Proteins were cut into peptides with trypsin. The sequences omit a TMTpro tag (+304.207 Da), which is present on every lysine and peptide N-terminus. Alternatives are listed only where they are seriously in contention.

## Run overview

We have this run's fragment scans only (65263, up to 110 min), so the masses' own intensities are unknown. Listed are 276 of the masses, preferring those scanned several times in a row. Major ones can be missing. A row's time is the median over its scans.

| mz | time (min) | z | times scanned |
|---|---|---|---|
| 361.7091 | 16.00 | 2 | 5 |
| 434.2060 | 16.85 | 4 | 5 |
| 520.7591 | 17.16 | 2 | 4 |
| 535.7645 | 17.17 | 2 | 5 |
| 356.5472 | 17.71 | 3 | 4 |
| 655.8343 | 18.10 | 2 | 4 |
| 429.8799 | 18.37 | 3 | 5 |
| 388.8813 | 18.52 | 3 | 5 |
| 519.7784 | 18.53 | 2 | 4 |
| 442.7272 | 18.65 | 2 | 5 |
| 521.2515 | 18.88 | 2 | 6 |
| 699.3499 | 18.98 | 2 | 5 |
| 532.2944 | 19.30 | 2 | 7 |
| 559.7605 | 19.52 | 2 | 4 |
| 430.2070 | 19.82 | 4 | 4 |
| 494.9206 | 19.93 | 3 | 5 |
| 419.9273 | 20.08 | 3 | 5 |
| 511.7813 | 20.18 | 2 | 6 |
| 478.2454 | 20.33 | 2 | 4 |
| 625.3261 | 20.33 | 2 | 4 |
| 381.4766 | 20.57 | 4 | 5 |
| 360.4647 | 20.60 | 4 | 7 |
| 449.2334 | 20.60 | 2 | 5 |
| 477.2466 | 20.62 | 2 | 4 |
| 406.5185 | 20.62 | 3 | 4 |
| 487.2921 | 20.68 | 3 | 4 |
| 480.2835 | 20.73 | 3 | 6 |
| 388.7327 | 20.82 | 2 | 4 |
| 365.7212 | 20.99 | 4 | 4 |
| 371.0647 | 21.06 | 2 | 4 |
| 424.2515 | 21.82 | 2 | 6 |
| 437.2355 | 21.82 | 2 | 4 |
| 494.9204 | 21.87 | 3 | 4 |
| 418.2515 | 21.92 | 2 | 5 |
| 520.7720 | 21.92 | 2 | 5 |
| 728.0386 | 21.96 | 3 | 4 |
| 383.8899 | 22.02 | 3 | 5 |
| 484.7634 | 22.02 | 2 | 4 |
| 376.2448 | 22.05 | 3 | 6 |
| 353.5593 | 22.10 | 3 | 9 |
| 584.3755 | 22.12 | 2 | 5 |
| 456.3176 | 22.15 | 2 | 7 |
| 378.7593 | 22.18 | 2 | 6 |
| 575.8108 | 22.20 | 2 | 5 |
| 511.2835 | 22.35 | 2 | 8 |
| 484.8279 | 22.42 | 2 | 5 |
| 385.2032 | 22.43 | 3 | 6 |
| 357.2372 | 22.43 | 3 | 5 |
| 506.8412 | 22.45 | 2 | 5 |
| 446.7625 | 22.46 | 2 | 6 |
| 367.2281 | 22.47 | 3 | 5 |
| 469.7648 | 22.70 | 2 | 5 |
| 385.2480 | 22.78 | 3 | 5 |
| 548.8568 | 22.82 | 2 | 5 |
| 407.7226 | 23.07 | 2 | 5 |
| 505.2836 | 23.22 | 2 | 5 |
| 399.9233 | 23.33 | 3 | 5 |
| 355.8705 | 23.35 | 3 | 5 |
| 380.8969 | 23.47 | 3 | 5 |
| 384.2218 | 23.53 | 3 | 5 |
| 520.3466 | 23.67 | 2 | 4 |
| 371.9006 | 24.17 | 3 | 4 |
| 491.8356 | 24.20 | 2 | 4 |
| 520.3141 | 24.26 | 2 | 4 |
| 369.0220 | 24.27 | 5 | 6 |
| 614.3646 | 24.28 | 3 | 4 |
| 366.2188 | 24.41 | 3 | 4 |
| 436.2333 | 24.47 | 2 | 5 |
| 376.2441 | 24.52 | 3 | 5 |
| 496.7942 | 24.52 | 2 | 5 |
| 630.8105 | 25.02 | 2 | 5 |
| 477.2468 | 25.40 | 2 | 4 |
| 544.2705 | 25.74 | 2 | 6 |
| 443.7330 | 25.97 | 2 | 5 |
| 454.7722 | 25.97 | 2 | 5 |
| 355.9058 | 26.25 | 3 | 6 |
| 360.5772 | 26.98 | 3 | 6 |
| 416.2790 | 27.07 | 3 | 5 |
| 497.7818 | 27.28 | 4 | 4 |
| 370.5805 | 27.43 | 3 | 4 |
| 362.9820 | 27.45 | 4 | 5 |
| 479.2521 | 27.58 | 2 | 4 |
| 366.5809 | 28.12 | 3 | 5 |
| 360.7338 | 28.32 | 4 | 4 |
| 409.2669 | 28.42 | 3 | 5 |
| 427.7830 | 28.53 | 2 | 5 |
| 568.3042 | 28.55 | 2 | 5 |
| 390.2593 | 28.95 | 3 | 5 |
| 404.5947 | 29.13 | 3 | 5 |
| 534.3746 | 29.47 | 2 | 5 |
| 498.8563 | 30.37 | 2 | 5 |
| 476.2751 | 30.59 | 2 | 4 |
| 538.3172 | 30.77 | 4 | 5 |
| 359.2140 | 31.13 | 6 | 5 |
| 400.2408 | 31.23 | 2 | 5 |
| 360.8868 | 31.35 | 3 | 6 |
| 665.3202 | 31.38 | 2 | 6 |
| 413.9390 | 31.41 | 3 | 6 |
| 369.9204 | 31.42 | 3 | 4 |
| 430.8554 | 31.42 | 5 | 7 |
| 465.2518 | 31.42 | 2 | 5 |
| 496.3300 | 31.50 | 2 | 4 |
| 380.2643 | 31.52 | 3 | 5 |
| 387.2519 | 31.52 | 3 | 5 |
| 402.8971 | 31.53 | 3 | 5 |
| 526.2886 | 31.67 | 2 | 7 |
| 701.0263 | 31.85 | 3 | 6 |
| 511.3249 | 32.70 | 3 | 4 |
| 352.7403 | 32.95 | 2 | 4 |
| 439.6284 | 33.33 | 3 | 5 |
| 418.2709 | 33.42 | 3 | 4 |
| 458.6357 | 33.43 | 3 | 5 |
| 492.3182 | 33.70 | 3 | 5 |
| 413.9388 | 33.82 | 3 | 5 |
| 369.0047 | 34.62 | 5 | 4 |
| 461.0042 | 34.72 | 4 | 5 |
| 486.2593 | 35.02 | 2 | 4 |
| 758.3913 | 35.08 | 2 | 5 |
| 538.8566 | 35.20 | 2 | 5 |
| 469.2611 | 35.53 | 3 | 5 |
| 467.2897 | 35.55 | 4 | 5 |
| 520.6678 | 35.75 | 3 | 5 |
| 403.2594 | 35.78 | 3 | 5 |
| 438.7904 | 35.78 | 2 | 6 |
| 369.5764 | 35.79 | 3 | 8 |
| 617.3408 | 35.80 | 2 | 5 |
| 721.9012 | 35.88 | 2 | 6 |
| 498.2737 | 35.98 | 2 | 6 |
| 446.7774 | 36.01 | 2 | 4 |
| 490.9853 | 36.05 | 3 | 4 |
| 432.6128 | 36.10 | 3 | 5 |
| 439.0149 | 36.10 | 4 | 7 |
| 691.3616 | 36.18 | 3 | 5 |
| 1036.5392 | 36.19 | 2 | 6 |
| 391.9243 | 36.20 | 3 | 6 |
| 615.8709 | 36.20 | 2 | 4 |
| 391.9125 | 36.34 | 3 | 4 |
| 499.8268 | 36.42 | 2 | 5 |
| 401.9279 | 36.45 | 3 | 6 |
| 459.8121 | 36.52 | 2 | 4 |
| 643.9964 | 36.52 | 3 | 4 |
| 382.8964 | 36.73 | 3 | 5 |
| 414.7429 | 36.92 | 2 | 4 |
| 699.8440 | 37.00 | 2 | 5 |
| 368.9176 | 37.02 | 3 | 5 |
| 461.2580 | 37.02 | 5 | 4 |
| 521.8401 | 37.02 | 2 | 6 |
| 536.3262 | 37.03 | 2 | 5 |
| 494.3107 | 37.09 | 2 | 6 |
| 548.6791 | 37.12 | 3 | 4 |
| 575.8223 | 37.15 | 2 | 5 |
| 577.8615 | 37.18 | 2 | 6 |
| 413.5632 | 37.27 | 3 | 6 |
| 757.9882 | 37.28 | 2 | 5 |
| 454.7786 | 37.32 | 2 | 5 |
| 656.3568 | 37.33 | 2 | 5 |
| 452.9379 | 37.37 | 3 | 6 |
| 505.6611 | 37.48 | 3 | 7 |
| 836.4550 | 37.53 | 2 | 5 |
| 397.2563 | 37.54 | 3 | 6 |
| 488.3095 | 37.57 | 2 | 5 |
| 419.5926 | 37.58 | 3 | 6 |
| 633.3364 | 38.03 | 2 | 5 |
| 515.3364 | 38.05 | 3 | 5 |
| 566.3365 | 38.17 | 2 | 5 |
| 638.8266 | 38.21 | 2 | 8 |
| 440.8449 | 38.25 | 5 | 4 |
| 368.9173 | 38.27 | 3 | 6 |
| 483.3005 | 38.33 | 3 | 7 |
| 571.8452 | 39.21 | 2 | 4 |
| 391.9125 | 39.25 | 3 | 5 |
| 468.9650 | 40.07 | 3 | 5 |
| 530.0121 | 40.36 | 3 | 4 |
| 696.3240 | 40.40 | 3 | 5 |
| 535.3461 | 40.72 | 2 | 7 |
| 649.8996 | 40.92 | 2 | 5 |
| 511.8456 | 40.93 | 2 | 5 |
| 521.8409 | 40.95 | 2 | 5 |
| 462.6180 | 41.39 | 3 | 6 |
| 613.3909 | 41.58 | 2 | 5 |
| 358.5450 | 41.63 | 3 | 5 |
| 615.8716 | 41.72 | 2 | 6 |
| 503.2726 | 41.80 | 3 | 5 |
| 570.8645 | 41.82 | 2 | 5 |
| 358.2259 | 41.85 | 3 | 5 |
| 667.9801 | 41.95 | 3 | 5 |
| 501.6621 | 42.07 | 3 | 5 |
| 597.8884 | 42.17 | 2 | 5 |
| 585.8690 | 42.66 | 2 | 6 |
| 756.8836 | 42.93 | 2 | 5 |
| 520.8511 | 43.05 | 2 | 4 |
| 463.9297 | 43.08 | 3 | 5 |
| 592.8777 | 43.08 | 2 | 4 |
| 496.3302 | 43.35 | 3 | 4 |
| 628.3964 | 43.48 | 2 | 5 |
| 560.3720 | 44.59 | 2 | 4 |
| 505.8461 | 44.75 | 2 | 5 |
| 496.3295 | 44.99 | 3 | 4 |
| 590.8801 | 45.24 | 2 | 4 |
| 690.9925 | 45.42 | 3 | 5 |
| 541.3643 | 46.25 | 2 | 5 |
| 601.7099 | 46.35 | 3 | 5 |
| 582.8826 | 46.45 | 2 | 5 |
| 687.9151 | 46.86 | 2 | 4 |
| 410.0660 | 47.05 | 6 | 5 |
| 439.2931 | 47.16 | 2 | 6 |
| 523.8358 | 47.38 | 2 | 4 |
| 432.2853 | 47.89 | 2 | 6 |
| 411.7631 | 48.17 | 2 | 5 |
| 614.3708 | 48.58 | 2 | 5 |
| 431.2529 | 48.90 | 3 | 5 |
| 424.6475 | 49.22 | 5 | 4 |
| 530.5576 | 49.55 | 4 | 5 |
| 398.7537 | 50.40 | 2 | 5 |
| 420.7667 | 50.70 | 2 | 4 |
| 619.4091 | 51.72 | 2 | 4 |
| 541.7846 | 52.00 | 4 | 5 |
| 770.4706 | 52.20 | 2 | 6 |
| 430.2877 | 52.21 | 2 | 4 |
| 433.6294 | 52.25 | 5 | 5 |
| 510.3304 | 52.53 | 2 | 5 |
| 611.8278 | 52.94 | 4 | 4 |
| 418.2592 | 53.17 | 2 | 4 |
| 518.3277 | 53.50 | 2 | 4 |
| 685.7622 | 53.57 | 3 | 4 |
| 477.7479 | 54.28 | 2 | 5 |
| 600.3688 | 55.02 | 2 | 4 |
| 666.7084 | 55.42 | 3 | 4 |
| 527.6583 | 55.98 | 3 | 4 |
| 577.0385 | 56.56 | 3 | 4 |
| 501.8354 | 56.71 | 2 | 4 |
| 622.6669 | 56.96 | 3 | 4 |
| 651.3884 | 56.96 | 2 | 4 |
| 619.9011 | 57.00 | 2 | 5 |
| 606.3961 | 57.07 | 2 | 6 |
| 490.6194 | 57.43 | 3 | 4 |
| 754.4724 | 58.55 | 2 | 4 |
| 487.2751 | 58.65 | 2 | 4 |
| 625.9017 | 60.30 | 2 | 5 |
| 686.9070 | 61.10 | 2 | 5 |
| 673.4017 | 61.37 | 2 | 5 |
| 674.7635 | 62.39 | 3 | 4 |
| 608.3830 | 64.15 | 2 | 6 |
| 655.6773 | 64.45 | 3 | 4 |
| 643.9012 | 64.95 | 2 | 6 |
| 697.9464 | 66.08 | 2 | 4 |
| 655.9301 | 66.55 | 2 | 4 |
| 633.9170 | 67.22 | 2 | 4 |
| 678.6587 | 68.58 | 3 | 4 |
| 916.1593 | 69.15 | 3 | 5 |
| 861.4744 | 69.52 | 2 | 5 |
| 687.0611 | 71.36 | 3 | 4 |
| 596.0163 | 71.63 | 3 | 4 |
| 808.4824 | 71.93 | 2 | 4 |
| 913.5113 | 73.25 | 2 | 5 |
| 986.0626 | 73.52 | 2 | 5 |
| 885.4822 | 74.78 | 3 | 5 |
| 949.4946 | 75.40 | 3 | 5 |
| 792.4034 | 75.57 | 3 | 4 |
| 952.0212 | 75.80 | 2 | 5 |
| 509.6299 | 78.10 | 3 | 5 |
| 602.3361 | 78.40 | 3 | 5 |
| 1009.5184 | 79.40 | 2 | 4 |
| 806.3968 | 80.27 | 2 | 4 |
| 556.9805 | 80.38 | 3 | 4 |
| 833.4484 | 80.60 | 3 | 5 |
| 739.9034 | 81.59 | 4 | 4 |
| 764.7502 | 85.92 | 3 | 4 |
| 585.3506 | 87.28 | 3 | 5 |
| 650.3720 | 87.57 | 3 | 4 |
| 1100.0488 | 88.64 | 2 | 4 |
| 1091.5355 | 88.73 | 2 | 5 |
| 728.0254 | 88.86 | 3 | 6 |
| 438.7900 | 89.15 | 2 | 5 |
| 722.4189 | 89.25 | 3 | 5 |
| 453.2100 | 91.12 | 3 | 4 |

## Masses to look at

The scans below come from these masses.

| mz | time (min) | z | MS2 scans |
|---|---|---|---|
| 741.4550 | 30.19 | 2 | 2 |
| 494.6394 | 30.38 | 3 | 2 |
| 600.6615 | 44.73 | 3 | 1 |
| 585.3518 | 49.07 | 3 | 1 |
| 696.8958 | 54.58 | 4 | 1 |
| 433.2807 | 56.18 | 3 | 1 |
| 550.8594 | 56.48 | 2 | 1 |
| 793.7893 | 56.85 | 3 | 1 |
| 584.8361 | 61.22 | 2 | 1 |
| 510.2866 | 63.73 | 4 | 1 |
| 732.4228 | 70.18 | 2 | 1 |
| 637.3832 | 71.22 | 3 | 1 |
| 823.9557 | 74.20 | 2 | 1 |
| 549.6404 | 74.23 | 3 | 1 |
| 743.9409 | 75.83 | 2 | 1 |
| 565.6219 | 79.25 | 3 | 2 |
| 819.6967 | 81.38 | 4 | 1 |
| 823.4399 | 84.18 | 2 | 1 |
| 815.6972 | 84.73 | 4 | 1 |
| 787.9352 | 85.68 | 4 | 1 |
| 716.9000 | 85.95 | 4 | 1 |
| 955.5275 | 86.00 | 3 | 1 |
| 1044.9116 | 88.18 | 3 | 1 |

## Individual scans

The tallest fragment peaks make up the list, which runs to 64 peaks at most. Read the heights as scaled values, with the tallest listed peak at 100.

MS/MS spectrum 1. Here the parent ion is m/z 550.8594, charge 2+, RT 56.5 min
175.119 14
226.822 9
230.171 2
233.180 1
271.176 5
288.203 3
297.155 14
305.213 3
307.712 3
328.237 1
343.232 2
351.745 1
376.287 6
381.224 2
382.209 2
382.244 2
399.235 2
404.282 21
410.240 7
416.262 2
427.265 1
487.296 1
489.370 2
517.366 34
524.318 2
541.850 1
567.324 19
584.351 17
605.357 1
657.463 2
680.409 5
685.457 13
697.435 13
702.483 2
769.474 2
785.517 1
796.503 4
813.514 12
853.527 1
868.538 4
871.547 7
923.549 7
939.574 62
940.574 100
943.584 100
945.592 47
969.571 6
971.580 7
Top hit: VIPAQIR (prob. 99%)
Fragment ions:
* 175.119 = y(1)
* 271.176 = y(2)-NH3
* 288.203 = y(2)
* 297.155 = PAQ internal
* 305.213 = intact tag
* 376.287 = a(1)
* 399.235 = y(3)-NH3
* 404.282 = b(1)
* 410.240 = IPAQ internal
* 416.262 = y(3)
* 487.296 = y(4)
* 489.370 = a(2)
* 517.366 = b(2)
* 541.850 = p-H2O 2+
* 567.324 = y(5)-NH3
* 584.351 = y(5)
* 657.463 = a(4)
* 680.409 = y(6)-NH3
* 685.457 = b(4)
* 697.435 = y(6)
* 785.517 = a(5)
* 813.514 = b(5)

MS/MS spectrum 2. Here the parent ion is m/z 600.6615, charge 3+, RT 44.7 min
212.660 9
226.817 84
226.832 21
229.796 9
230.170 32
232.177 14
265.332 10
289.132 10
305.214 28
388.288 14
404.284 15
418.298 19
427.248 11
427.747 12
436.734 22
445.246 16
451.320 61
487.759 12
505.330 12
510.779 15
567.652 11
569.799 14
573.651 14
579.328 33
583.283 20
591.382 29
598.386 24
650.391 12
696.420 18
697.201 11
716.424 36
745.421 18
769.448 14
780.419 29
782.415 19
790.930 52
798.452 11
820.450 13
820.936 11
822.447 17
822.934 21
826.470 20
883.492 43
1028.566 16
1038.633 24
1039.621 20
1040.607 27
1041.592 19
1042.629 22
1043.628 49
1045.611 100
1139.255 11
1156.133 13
Top hit: LM[+15.9949]TNHGGGNFK (prob. 99%)
Fragment ions:
* 305.214 = intact tag
* 418.298 = b(1)
* 451.320 = y(1)
* 487.759 = b(6) 2+
* 510.779 = y(7) 2+
* 579.328 = p-CH4SO 3+
* 598.386 = y(2)
* 716.424 = b(4)-CH4SO
* 769.448 = y(4)
* 780.419 = b(4)
* 826.470 = y(5)
* 883.492 = y(6)

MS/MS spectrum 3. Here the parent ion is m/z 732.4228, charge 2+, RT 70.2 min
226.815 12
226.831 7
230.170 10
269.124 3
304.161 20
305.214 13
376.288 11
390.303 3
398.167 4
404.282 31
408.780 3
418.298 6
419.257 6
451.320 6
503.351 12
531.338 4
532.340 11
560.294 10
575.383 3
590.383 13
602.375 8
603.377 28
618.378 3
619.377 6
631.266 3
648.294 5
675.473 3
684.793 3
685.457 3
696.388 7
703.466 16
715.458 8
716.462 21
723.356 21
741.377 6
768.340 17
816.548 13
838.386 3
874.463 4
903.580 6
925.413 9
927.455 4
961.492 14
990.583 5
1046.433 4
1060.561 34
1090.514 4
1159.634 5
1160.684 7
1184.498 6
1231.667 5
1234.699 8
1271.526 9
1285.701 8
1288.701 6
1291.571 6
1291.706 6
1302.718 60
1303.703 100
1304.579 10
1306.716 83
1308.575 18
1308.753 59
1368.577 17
Top hit: VVSLLSQEER (prob. 99%)
Fragment ions:
* 304.161 = y(2)
* 305.214 = intact tag
* 376.288 = a(1)
* 404.282 = b(1)
* 503.351 = b(2)
* 590.383 = b(3)
* 631.266 = y(5)-NH3
* 648.294 = y(5)
* 675.473 = a(4)
* 685.457 = b(4)-H2O
* 703.466 = b(4)
* 816.548 = b(5)
* 874.463 = y(7)
* 903.580 = b(6)
* 961.492 = y(8)
* 1060.561 = y(9)
* 1160.684 = b(8)
Likely co-fragmented peptide: NLALLPSGSDSYDTFHR [z=3] - b(2) 532.340, y(4) 560.294, b(3) 603.377, b(4) 716.462, y(6) 838.386, y(7) 925.413, y(10) 1184.498, y(11) 1271.526, y(12) 1368.577

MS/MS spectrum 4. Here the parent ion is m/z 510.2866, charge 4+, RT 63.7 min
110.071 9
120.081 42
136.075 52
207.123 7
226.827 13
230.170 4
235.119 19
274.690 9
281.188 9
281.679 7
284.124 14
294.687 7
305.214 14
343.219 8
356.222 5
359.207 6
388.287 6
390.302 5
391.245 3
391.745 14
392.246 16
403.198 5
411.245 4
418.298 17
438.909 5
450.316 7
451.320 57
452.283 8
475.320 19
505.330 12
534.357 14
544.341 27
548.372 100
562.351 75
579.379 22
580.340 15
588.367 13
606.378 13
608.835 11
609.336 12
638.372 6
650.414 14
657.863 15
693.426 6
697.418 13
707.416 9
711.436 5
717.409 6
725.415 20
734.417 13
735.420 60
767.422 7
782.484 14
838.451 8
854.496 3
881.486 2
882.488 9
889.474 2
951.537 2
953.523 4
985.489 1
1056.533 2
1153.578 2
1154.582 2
Top hit: IGSYPADFTPHPK (prob. 99%)
Fragment ions:
* 110.071 = Imm-H
* 120.081 = Imm-F
* 136.075 = Imm-Y
* 207.123 = PH-CO internal
* 235.119 = PH internal
* 274.690 = y(2) 2+
* 284.124 = PAD internal
* 305.214 = intact tag
* 343.219 = y(3) 2+
* 390.302 = a(1)
* 391.745 = y(4) 2+
* 418.298 = b(1)
* 451.320 = y(1)
* 475.320 = b(2)
* 534.357 = a(3)
* 544.341 = b(3)-H2O
* 548.372 = y(2)
* 562.351 = b(3)
* 608.835 = y(8) 2+
* 609.336 = y(8) 2+ iso1
* 697.418 = a(4)
* 725.415 = b(4)
* 782.484 = y(4)
Likely co-fragmented peptide: FQLAENIHVR [z=3] - y(3) 411.245, b(2) 580.340, y(5) 638.372, b(3) 693.426, y(7) 838.451, y(8) 951.537

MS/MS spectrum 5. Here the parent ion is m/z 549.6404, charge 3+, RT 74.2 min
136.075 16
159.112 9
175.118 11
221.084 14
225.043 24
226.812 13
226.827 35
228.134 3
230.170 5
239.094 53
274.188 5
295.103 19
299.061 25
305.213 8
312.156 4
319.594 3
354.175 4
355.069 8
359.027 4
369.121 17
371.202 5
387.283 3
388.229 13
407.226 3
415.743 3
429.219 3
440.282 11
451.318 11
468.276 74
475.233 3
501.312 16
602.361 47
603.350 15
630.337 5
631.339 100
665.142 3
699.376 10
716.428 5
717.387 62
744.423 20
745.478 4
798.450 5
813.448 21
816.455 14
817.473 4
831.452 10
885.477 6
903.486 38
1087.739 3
Top hit: YYISVDTLNVR (prob. 99%)
Fragment ions:
* 136.075 = Imm-Y
* 175.118 = y(1)
* 228.134 = LN internal
* 274.188 = y(2)
* 305.213 = intact tag
* 371.202 = y(3)-NH3
* 388.229 = y(3)
* 440.282 = a(1)
* 468.276 = b(1)
* 501.312 = y(4)
* 602.361 = y(5)
* 603.350 = a(2)
* 631.339 = b(2)
* 699.376 = y(6)-H2O
* 716.428 = a(3)
* 717.387 = y(6)
* 744.423 = b(3)
* 798.450 = y(7)-H2O
* 813.448 = b(4)-H2O
* 816.455 = y(7)
* 831.452 = b(4)
* 885.477 = y(8)-H2O
* 903.486 = y(8)

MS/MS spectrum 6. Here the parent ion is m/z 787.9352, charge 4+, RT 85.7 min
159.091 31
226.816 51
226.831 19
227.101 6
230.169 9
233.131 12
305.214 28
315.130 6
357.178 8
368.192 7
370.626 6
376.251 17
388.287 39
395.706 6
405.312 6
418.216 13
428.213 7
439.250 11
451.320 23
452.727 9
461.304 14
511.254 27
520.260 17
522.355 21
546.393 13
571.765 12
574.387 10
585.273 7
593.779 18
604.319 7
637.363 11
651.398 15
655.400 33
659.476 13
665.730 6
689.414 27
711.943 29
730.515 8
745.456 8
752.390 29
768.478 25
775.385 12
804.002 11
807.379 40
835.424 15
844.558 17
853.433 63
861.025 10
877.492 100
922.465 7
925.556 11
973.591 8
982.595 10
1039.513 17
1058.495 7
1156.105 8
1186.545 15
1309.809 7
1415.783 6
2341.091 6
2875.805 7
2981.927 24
Top hit: AFNDTWM[+15.9949]IENALLKPEEAK (prob. 99%)
Fragment ions:
* 159.091 = Imm-W
* 227.101 = PE internal
* 305.214 = intact tag
* 315.130 = ENA internal
* 357.178 = IEN internal
* 376.251 = b(1)
* 428.213 = IENA internal
* 439.250 = y(5) 2+
* 451.320 = y(1)
* 522.355 = y(2)
* 546.393 = LK internal
* 637.363 = b(3)
* 651.398 = y(3)
* 655.400 = y(6) 2+
* 659.476 = LLK internal
* 711.943 = y(7) 2+
* 730.515 = ALLK internal
* 752.390 = b(4)
* 768.478 = y(8) 2+
* 804.002 = y(9) 2+
* 835.424 = b(5)-H2O
* 853.433 = b(5)
* 861.025 = y(10) 2+
* 877.492 = y(5)
* 1039.513 = b(6)
* 1186.545 = b(7)

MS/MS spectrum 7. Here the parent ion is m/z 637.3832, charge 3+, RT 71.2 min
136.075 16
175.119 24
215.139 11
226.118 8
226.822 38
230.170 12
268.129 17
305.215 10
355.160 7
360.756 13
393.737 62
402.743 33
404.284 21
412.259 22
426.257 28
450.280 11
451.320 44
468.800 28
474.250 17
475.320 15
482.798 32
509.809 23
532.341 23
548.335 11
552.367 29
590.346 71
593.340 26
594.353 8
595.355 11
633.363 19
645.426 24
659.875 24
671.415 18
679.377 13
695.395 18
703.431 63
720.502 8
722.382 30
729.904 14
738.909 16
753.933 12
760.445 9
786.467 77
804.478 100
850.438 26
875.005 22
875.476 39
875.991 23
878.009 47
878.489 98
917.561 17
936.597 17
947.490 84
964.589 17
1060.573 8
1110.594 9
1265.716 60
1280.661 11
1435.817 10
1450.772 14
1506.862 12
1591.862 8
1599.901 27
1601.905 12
Top hit: VAGIPGEFDKLR (prob. 99%)
Fragment ions:
* 175.119 = y(1)
* 305.215 = intact tag
* 360.756 = y(3) 2+
* 404.284 = b(1)
* 475.320 = b(2)
* 482.798 = y(5)-H2O 2+
* 532.341 = b(3)
* 633.363 = y(8) 2+
* 645.426 = b(4)
* 720.502 = y(3)
* 753.933 = y(11) 2+
* 964.589 = y(5)-H2O
* 1265.716 = y(8)
* 1435.817 = y(10)
* 1506.862 = y(11)
Likely co-fragmented peptide: RGIGYLPQEASIFR [z=3] - y(5) 593.340, y(6) 722.382, y(7) 850.438, y(8) 947.490, y(9) 1060.573, y(11) 1280.661, y(13) 1450.772

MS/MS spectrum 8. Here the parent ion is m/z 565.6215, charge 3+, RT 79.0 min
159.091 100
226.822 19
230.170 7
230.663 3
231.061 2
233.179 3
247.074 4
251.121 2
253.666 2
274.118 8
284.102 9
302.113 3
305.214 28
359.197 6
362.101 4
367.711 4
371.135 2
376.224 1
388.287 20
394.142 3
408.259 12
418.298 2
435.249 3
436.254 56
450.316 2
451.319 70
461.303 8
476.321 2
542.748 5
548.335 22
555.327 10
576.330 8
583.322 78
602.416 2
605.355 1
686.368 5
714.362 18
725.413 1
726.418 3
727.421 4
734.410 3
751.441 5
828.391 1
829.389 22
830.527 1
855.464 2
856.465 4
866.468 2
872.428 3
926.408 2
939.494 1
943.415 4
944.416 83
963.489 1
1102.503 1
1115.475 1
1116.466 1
Top hit: MFMDDWNK (prob. 99%)
Fragment ions:
* 159.091 = Imm-W
* 231.061 = DD internal
* 247.074 = MD internal
* 274.118 = DW-CO internal
* 302.113 = DW internal
* 305.214 = intact tag
* 362.101 = MDD internal
* 367.711 = y(3)-NH3 2+
* 376.224 = y(3) 2+
* 394.142 = FMD internal
* 408.259 = a(1)
* 436.254 = b(1)
* 451.319 = y(1)
* 548.335 = y(2)-NH3
* 555.327 = a(2)
* 583.322 = b(2)
* 686.368 = a(3)
* 714.362 = b(3)
* 734.410 = y(3)-NH3
* 751.441 = y(3)
* 829.389 = b(4)
* 866.468 = y(4)
* 926.408 = b(5)-H2O
* 944.416 = b(5)
* 963.489 = y(5)-H2O

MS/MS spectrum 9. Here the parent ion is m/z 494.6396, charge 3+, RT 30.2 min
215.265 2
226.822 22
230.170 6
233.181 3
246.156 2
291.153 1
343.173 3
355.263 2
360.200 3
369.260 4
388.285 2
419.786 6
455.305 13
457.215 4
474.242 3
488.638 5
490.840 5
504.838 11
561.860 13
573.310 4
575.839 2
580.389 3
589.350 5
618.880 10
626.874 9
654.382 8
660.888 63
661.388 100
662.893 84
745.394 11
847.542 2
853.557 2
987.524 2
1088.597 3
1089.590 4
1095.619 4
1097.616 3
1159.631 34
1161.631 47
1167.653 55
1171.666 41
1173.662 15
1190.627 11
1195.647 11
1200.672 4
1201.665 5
Top hit: KTAVNNAR (prob. 90%)
Fragment ions:
* 246.156 = y(2)
* 343.173 = y(3)-NH3
* 360.200 = y(3)
* 369.260 = b(1) 2+
* 419.786 = b(2) 2+
* 455.305 = b(3) 2+
* 457.215 = y(4)-NH3
* 474.242 = y(4)
* 488.638 = p-H2O 3+
* 504.838 = b(4) 2+
* 561.860 = b(5) 2+
* 573.310 = y(5)
* 618.880 = b(6) 2+
* 745.394 = y(7)

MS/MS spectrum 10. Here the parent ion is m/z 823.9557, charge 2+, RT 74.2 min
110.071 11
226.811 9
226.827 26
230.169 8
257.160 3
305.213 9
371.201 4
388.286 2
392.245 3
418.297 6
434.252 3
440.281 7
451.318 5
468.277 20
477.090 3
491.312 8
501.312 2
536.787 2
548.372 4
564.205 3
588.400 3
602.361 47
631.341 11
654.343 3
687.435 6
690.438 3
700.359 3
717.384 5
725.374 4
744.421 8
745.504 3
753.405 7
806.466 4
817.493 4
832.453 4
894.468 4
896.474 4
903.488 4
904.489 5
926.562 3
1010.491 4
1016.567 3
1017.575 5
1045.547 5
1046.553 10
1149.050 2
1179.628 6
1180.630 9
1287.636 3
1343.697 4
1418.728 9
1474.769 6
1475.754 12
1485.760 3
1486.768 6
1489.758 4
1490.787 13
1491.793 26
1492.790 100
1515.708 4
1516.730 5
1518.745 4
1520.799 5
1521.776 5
The same neutral mass as scan 5, in a different charge state and at about the same time. The peaks in common include scan 5's b(1), b(2), b(3), y(4), y(5), y(6) and y(8).
Top hit: YYISVDTLNVR (prob. 99%)
Fragment ions:
* 257.160 = y(2)-NH3
* 305.213 = intact tag
* 371.201 = y(3)-NH3
* 440.281 = a(1)
* 468.277 = b(1)
* 501.312 = y(4)
* 602.361 = y(5)
* 631.341 = b(2)
* 700.359 = y(6)-NH3
* 717.384 = y(6)
* 744.421 = b(3)
* 903.488 = y(8)
* 904.489 = y(8) iso1
* 1016.567 = y(9)
* 1045.547 = b(6)
* 1179.628 = y(10)

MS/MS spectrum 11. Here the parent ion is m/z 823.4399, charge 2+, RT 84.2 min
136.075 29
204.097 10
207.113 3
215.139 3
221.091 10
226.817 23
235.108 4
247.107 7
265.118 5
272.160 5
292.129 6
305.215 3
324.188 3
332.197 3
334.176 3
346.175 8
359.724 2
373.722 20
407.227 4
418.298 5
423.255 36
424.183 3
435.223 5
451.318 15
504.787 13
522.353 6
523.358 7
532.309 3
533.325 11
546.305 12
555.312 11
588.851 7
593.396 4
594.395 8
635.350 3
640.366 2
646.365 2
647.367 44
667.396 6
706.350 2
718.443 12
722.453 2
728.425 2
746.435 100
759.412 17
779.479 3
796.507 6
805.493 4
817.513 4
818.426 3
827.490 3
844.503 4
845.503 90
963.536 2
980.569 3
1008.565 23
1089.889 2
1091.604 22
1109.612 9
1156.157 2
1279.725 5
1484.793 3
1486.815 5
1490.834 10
Top hit: LDNVVYTLGYAN (prob. 99%)
Fragment ions:
* 136.075 = Imm-Y
* 204.097 = y(2)
* 207.113 = YA-CO internal
* 215.139 = TL internal
* 221.091 = GY internal
* 235.108 = YA internal
* 247.107 = YT-H2O internal
* 265.118 = YT internal
* 272.160 = TLG internal
* 292.129 = GYA internal
* 305.215 = intact tag
* 334.176 = LGY internal
* 418.298 = b(1)
* 424.183 = y(4)
* 435.223 = YTLG internal
* 533.325 = b(2)
* 647.367 = b(3)
* 718.443 = a(4)
* 728.425 = b(4)-H2O
* 746.435 = b(4)
* 817.513 = a(5)
* 827.490 = b(5)-H2O
* 845.503 = b(5)
* 980.569 = a(6)
* 1008.565 = b(6)
* 1091.604 = b(7)-H2O
* 1109.612 = b(7)
* 1279.725 = b(9)

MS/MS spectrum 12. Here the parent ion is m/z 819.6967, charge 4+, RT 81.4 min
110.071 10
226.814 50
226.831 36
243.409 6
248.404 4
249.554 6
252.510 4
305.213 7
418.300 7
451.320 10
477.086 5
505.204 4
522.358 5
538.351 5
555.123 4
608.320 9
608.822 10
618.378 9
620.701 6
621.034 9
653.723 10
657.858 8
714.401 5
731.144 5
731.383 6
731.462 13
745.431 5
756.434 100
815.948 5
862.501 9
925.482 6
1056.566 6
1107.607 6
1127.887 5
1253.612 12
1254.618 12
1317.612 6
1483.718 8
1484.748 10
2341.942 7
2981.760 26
Top hit: IAEIMHTDVLKVPVEM[+15.9949]DQEQIGR (prob. 90%)
Fragment ions:
* 110.071 = Imm-H
* 305.213 = intact tag
* 418.300 = b(1)
* 608.320 = b(8) 2+
* 608.822 = b(8) 2+ iso1
* 618.378 = b(3)
* 620.701 = b(11) 3+
* 621.034 = b(11) 3+ iso1
* 653.723 = b(12) 3+
* 657.858 = b(9) 2+
* 714.401 = b(10) 2+
* 731.462 = b(4)
* 862.501 = b(5)
* 1253.612 = y(11)-CH4SO
* 1254.618 = y(11)-CH4SO iso1
* 1317.612 = y(11)

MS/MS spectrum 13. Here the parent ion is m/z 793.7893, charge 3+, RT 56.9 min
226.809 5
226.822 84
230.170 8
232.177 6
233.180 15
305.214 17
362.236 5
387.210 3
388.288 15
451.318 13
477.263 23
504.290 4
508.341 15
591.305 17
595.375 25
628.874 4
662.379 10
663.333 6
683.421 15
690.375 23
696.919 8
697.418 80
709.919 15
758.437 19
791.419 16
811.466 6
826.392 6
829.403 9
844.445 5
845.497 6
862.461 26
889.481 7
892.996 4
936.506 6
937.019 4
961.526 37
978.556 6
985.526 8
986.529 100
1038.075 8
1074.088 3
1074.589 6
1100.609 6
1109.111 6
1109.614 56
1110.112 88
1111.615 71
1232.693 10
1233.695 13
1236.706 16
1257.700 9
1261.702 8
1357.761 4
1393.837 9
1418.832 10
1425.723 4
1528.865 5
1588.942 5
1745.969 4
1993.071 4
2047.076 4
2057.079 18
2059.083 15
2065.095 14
Top hit: GDNVTAVKPMYSGK (prob. 99%)
Fragment ions:
* 305.214 = intact tag
* 362.236 = b(1)
* 451.318 = y(1)
* 477.263 = b(2)
* 508.341 = y(2)
* 591.305 = b(3)
* 595.375 = y(3)
* 662.379 = a(4)
* 690.375 = b(4)
* 697.418 = b(8) 2+
* 709.919 = y(7) 2+
* 758.437 = y(4)
* 791.419 = b(5)
* 811.466 = b(10) 2+
* 844.445 = b(6)-H2O
* 845.497 = y(10) 2+
* 862.461 = b(6)
* 889.481 = y(5)
* 892.996 = b(11) 2+
* 936.506 = b(12) 2+
* 961.526 = b(7)
* 986.529 = y(6)
* 1393.837 = b(8)
* 1418.832 = y(7)
* 1588.942 = y(9)

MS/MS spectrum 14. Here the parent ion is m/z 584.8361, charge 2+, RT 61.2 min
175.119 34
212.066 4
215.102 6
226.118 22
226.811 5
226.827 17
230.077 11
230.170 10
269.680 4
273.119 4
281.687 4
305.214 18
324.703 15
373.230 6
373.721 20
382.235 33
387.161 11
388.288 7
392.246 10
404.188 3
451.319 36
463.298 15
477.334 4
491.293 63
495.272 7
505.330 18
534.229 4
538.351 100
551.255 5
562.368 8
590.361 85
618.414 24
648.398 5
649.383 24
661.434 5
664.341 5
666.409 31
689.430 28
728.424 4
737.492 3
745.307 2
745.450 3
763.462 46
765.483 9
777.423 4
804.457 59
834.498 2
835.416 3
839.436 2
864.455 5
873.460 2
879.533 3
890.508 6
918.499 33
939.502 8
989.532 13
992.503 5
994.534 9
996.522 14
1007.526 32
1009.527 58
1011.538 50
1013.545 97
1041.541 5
Top hit: SILFNDR (prob. 90%)
Fragment ions:
* 175.119 = y(1)
* 273.119 = y(2)-NH3
* 305.214 = intact tag
* 387.161 = y(3)-NH3
* 392.246 = b(1)
* 404.188 = y(3)
* 477.334 = a(2)
* 505.330 = b(2)
* 534.229 = y(4)-NH3
* 551.255 = y(4)
* 618.414 = b(3)
* 664.341 = y(5)
* 737.492 = a(4)
* 765.483 = b(4)
* 777.423 = y(6)
Likely co-fragmented peptide: WVVDNAPQSK [z=3] - y(1) 451.319, y(2) 538.351, b(2) 590.361, y(3) 666.409, b(3) 689.430, y(4) 763.462, b(4) 804.457, y(5) 834.498, b(5) 918.499, b(6) 989.532

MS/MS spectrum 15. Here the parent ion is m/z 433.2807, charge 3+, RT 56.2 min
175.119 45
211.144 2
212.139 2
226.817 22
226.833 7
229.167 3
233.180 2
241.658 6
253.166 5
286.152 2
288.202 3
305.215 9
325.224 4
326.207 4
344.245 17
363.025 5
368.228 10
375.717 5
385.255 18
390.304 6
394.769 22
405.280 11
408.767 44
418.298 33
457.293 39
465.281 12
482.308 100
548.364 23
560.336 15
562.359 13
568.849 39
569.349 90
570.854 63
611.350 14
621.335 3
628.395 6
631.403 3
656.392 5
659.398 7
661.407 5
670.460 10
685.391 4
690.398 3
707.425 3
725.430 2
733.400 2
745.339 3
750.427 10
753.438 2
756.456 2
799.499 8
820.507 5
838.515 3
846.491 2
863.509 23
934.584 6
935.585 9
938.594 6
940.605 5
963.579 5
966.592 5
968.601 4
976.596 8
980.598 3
Top hit: LLREPPLR (prob. 99%)
Fragment ions:
* 175.119 = y(1)
* 211.144 = PL internal
* 241.658 = y(4) 2+
* 286.152 = RE internal
* 288.202 = y(2)
* 305.215 = intact tag
* 344.245 = b(3) 2+
* 368.228 = y(3)-NH3
* 375.717 = y(6)-NH3 2+
* 385.255 = y(3)
* 390.304 = a(1)
* 408.767 = b(4) 2+
* 418.298 = b(1)
* 457.293 = b(5) 2+
* 465.281 = y(4)-NH3
* 482.308 = y(4)
* 562.359 = b(7) 2+
* 611.350 = y(5)
* 670.460 = b(3)-NH3
* 750.427 = y(6)-NH3
* 799.499 = b(4)-NH3
* 863.509 = y(7)-NH3

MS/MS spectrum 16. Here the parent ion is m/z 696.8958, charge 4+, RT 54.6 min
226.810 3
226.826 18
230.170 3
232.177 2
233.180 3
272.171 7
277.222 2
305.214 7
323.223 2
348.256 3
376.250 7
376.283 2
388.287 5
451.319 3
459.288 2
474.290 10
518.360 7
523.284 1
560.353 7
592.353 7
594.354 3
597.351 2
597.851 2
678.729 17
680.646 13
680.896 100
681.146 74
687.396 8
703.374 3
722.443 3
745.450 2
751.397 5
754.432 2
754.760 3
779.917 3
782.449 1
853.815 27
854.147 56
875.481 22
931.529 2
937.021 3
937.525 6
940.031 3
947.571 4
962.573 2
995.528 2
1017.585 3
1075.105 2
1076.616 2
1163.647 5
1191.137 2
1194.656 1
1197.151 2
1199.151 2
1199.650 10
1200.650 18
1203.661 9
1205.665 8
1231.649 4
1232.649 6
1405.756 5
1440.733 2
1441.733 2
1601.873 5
Top hit: AM[+15.9949]IDKPVQNSEGWKPR (prob. 99%)
Fragment ions:
* 272.171 = y(2)
* 305.214 = intact tag
* 348.256 = a(1)
* 376.250 = b(1)
* 459.288 = b(2)-CH4SO
* 474.290 = y(5) 2+
* 523.284 = b(2)
* 592.353 = b(5) 2+
* 678.729 = y(12) 3+
* 680.896 = p-CH4SO 4+
* 681.146 = p-CH4SO 4+ iso1
* 687.396 = b(4)-CH4SO
* 703.374 = y(9) 2+
* 751.397 = b(4)
* 754.760 = y(14) 3+
* 947.571 = y(5)
* 1017.585 = y(12) 2+
* 1075.105 = y(13) 2+
* 1076.616 = y(6)
* 1163.647 = y(7)
* 1405.756 = y(9)
* 1601.873 = y(11)

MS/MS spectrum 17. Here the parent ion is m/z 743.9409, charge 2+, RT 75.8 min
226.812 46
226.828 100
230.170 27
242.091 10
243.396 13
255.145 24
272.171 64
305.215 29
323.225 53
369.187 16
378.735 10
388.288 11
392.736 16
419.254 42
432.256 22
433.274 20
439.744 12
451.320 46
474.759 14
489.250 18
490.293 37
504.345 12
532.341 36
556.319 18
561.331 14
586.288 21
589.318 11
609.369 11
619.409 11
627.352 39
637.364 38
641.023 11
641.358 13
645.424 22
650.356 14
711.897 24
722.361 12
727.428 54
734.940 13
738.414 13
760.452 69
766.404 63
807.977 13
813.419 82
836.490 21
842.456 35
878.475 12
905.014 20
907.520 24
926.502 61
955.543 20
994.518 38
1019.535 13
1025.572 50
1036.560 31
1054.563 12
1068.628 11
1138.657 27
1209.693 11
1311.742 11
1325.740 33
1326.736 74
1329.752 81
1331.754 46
Top hit: NILDFEK (prob. 99%)
Fragment ions:
* 305.215 = intact tag
* 419.254 = b(1)
* 451.320 = y(1)
* 504.345 = a(2)
* 532.341 = b(2)
* 645.424 = b(3)
* 727.428 = y(3)
* 734.940 = p-H2O 2+
* 760.452 = b(4)
* 842.456 = y(4)
* 907.520 = b(5)
* 955.543 = y(5)
* 1019.535 = b(6)-NH3
* 1036.560 = b(6)
* 1068.628 = y(6)

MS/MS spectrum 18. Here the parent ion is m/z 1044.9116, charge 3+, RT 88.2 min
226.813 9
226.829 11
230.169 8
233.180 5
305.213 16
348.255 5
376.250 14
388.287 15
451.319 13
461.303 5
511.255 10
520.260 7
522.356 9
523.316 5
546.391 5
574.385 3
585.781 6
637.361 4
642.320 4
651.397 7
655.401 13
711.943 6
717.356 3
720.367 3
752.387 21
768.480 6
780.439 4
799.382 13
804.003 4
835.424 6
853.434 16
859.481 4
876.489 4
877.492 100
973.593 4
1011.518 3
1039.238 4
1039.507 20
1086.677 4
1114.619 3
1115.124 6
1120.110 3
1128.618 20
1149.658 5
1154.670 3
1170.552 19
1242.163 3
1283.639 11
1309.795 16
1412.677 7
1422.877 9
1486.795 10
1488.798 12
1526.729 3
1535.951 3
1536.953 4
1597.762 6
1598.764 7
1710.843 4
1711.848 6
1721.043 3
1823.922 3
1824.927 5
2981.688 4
Compared with scan 6, the neutral mass is about 16.00 Da lighter. Shared peaks include that scan's y(1), y(2), y(3), y(5), y(6) 2+, y(7) 2+, y(8) 2+ and y(9) 2+. Shifted by that mass: that scan's b(7) to 1170.552.
Top hit: AFNDTWMIENALLKPEEAK (prob. 99%)
Fragment ions:
* 305.213 = intact tag
* 348.255 = a(1)
* 376.250 = b(1)
* 451.319 = y(1)
* 522.356 = y(2)
* 523.316 = b(2)
* 546.391 = LK internal
* 637.361 = b(3)
* 651.397 = y(3)
* 655.401 = y(6) 2+
* 711.943 = y(7) 2+
* 752.387 = b(4)
* 768.480 = y(8) 2+
* 780.439 = y(4)
* 804.003 = y(9) 2+
* 835.424 = b(5)-H2O
* 853.434 = b(5)
* 859.481 = y(5)-H2O
* 877.492 = y(5)
* 1011.518 = a(6)
* 1039.238 = p-NH3 3+
* 1039.507 = b(6)
* 1120.110 = b(14)-NH3 2+
* 1128.618 = b(14) 2+
* 1170.552 = b(7)
* 1283.639 = b(8)
* 1309.795 = y(6)
* 1412.677 = b(9)
* 1422.877 = y(7)
* 1526.729 = b(10)
* 1535.951 = y(8)
* 1536.953 = y(8) iso1
* 1597.762 = b(11)
* 1598.764 = b(11) iso1
* 1710.843 = b(12)
* 1711.848 = b(12) iso1
* 1721.043 = y(10)
* 1823.922 = b(13)
* 1824.927 = b(13) iso1

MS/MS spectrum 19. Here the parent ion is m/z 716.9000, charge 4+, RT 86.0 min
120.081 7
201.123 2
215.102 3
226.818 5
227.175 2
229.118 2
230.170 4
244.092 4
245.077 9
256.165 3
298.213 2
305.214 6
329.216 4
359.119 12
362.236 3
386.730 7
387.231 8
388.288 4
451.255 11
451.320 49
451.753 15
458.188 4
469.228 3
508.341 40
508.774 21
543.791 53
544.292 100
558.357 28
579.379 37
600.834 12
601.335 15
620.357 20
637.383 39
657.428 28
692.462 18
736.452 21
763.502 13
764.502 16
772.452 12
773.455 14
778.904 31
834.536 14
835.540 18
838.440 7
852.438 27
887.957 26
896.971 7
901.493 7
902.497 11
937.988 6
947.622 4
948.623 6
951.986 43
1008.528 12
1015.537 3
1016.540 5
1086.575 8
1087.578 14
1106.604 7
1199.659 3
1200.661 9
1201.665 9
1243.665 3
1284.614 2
Top hit: SEVPEFLHQGQFAQLLVEGK (prob. 99%)
Fragment ions:
* 120.081 = Imm-F
* 305.214 = intact tag
* 451.320 = y(1)
* 508.341 = y(2)
* 620.357 = b(3)
* 637.383 = y(3)
* 736.452 = y(4)
* 778.904 = b(11) 2+
* 852.438 = b(12) 2+
* 887.957 = b(13) 2+
* 951.986 = b(14) 2+
* 1008.528 = b(15) 2+
* 1106.604 = b(7)
* 1243.665 = b(8)
Likely co-fragmented peptide: GPVVDENALIAALQK [z=3] - b(3) 558.357, y(2) 579.379, b(4) 657.428, y(3) 692.462, y(4) 763.502, b(5) 772.452, y(5) 834.536, b(6) 901.493, y(6) 947.622, b(7) 1015.537, b(8) 1086.575, b(9) 1199.659

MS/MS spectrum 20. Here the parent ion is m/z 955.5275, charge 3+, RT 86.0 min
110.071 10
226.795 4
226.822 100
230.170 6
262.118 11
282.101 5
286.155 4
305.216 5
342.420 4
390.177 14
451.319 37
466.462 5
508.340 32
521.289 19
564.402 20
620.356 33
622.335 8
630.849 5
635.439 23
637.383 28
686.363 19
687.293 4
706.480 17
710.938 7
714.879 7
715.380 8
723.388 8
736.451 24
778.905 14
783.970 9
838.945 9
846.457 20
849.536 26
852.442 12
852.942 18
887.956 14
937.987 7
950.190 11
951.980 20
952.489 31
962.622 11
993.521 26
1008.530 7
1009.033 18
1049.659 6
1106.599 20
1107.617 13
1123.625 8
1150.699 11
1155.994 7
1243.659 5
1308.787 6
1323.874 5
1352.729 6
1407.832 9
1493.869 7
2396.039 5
Same neutral mass as scan 19, in a different charge state and at about the same time. Shared peaks include scan 19's b(12) 2+, b(13) 2+, b(14) 2+, b(15) 2+, y(1), y(2), y(3) and y(4).
Top hit: SEVPEFLHQGQFAQLLVEGK (prob. 99%)
Fragment ions:
* 110.071 = Imm-H
* 305.216 = intact tag
* 451.319 = y(1)
* 508.340 = y(2)
* 521.289 = b(2)
* 620.356 = b(3)
* 622.335 = b(8) 2+
* 637.383 = y(3)
* 686.363 = b(9) 2+
* 714.879 = b(10) 2+
* 715.380 = b(10) 2+ iso1
* 736.451 = y(4)
* 778.905 = b(11) 2+
* 846.457 = b(5)
* 849.536 = y(5)
* 852.442 = b(12) 2+
* 852.942 = b(12) 2+ iso1
* 887.956 = b(13) 2+
* 951.980 = b(14) 2+
* 952.489 = b(14) 2+ iso1
* 962.622 = y(6)
* 993.521 = b(6)
* 1008.530 = b(15) 2+
* 1106.599 = b(7)
* 1243.659 = b(8)
* 1308.787 = y(9)
* 1493.869 = y(11)

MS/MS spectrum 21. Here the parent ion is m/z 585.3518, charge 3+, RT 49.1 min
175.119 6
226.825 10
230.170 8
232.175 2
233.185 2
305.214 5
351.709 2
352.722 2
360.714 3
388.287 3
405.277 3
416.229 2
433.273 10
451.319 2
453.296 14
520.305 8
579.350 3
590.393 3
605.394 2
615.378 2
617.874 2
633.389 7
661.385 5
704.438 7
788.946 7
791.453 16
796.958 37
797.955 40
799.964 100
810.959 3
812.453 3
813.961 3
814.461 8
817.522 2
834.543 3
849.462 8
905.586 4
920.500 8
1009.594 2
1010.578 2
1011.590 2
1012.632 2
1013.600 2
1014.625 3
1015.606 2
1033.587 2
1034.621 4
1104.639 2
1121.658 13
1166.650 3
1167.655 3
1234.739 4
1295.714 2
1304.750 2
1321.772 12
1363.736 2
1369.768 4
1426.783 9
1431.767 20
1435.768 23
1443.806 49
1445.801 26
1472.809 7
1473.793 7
Top hit: QSISEAINKR (prob. 99%)
Fragment ions:
* 175.119 = y(1)
* 305.214 = intact tag
* 352.722 = y(3)-NH3 2+
* 405.277 = a(1)
* 433.273 = b(1)
* 453.296 = y(5) 2+
* 520.305 = b(2)
* 579.350 = p-H2O 3+
* 590.393 = y(2)-NH3
* 605.394 = a(3)
* 615.378 = b(3)-H2O
* 617.874 = y(8) 2+
* 633.389 = b(3)
* 661.385 = y(9) 2+
* 704.438 = y(3)-NH3
* 817.522 = y(4)-NH3
* 834.543 = y(4)
* 849.462 = b(5)
* 905.586 = y(5)
* 920.500 = b(6)
* 1033.587 = b(7)
* 1034.621 = y(6)
* 1104.639 = y(7)-NH3
* 1121.658 = y(7)
* 1234.739 = y(8)
* 1304.750 = y(9)-NH3
* 1321.772 = y(9)

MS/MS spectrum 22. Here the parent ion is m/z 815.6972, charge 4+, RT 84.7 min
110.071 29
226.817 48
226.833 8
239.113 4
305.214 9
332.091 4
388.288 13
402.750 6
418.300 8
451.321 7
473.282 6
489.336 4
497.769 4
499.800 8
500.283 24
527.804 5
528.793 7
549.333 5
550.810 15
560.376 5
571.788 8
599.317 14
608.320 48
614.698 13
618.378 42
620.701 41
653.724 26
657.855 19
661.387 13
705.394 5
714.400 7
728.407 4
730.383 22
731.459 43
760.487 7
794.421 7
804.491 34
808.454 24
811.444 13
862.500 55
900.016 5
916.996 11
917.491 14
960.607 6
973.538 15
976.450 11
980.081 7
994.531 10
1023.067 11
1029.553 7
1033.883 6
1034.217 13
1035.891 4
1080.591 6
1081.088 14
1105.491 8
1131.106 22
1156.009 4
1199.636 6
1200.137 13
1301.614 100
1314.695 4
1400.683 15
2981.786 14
Compared with scan 12, this peptide measures about 16.00 Da lighter. Recurring here: scan 12's b(3), b(4), b(5), b(8) 2+, b(9) 2+, b(10) 2+, b(11) 3+ and b(12) 3+. Moved by the same mass: scan 12's y(11) to 1301.614.
Top hit: IAEIMHTDVLKVPVEMDQEQIGR (prob. 99%)
Fragment ions:
* 110.071 = Imm-H
* 239.113 = HT internal
* 305.214 = intact tag
* 418.300 = b(1)
* 473.282 = y(4)
* 489.336 = b(2)
* 500.283 = b(6) 2+
* 550.810 = b(7) 2+
* 599.317 = b(8)-H2O 2+
* 608.320 = b(8) 2+
* 618.378 = b(3)
* 620.701 = b(11) 3+
* 653.724 = b(12) 3+
* 657.855 = b(9) 2+
* 705.394 = b(10)-H2O 2+
* 714.400 = b(10) 2+
* 730.383 = y(6)
* 731.459 = b(4)
* 760.487 = DVLK internal
* 811.444 = p-NH3 4+
* 862.500 = b(5)
* 916.996 = y(13) 2+
* 917.491 = y(13) 2+ iso1
* 973.538 = y(14) 2+
* 976.450 = y(8)
* 980.081 = b(12) 2+
* 1023.067 = y(15) 2+
* 1080.591 = y(16) 2+
* 1081.088 = y(16) 2+ iso1
* 1105.491 = y(9)
* 1131.106 = y(17) 2+
* 1199.636 = y(18) 2+
* 1200.137 = y(18) 2+ iso1
* 1301.614 = y(11)
* 1314.695 = b(9)
* 1400.683 = y(12)

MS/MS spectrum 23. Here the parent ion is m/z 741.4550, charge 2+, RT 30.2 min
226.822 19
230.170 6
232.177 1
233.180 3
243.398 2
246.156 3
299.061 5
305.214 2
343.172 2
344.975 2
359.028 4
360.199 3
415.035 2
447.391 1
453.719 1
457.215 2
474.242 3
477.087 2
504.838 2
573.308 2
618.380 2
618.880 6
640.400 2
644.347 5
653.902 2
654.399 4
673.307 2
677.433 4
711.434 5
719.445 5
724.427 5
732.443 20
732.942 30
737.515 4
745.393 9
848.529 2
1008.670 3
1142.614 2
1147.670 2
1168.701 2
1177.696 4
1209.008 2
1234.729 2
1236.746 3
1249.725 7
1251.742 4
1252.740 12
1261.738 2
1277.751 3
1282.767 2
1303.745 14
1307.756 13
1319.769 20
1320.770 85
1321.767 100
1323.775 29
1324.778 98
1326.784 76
The same neutral mass as scan 9, in a different charge state and at about the same time. Recurring here: scan 9's b(4) 2+, b(6) 2+, y(2), y(3), y(4), y(5) and y(7).
Top hit: KTAVNNAR (prob. 99%)
Fragment ions:
* 246.156 = y(2)
* 305.214 = intact tag
* 343.172 = y(3)-NH3
* 360.199 = y(3)
* 457.215 = y(4)-NH3
* 474.242 = y(4)
* 504.838 = b(4) 2+
* 573.308 = y(5)
* 618.880 = b(6) 2+
* 644.347 = y(6)
* 654.399 = b(7) 2+
* 732.443 = p-H2O 2+
* 732.942 = p-NH3 2+
* 737.515 = b(1)
* 745.393 = y(7)
* 1008.670 = b(4)
* 1236.746 = b(6)

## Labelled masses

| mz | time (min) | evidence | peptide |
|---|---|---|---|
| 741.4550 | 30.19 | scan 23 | KTAVNNAR |
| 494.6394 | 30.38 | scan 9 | KTAVNNAR |
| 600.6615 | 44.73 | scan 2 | LM[+15.9949]TNHGGGNFK |
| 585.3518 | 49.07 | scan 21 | QSISEAINKR |
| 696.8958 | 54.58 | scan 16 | AM[+15.9949]IDKPVQNSEGWKPR |
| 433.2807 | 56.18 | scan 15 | LLREPPLR |
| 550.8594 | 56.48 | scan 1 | VIPAQIR |
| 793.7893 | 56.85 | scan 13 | GDNVTAVKPMYSGK |
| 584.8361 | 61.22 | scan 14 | SILFNDR |
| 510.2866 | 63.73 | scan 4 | IGSYPADFTPHPK |
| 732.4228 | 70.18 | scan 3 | VVSLLSQEER |
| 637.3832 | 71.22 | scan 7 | VAGIPGEFDKLR |
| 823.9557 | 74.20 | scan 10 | YYISVDTLNVR |
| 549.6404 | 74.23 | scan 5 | YYISVDTLNVR |
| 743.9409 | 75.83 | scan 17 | NILDFEK |
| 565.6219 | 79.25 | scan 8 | MFMDDWNK |
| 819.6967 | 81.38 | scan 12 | IAEIMHTDVLKVPVEM[+15.9949]DQEQIGR |
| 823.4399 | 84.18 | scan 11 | LDNVVYTLGYAN |
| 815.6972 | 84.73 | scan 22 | IAEIMHTDVLKVPVEMDQEQIGR |
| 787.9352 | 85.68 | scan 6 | AFNDTWM[+15.9949]IENALLKPEEAK |
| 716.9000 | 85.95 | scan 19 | SEVPEFLHQGQFAQLLVEGK |
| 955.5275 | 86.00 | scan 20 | SEVPEFLHQGQFAQLLVEGK |
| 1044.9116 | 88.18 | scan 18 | AFNDTWMIENALLKPEEAK |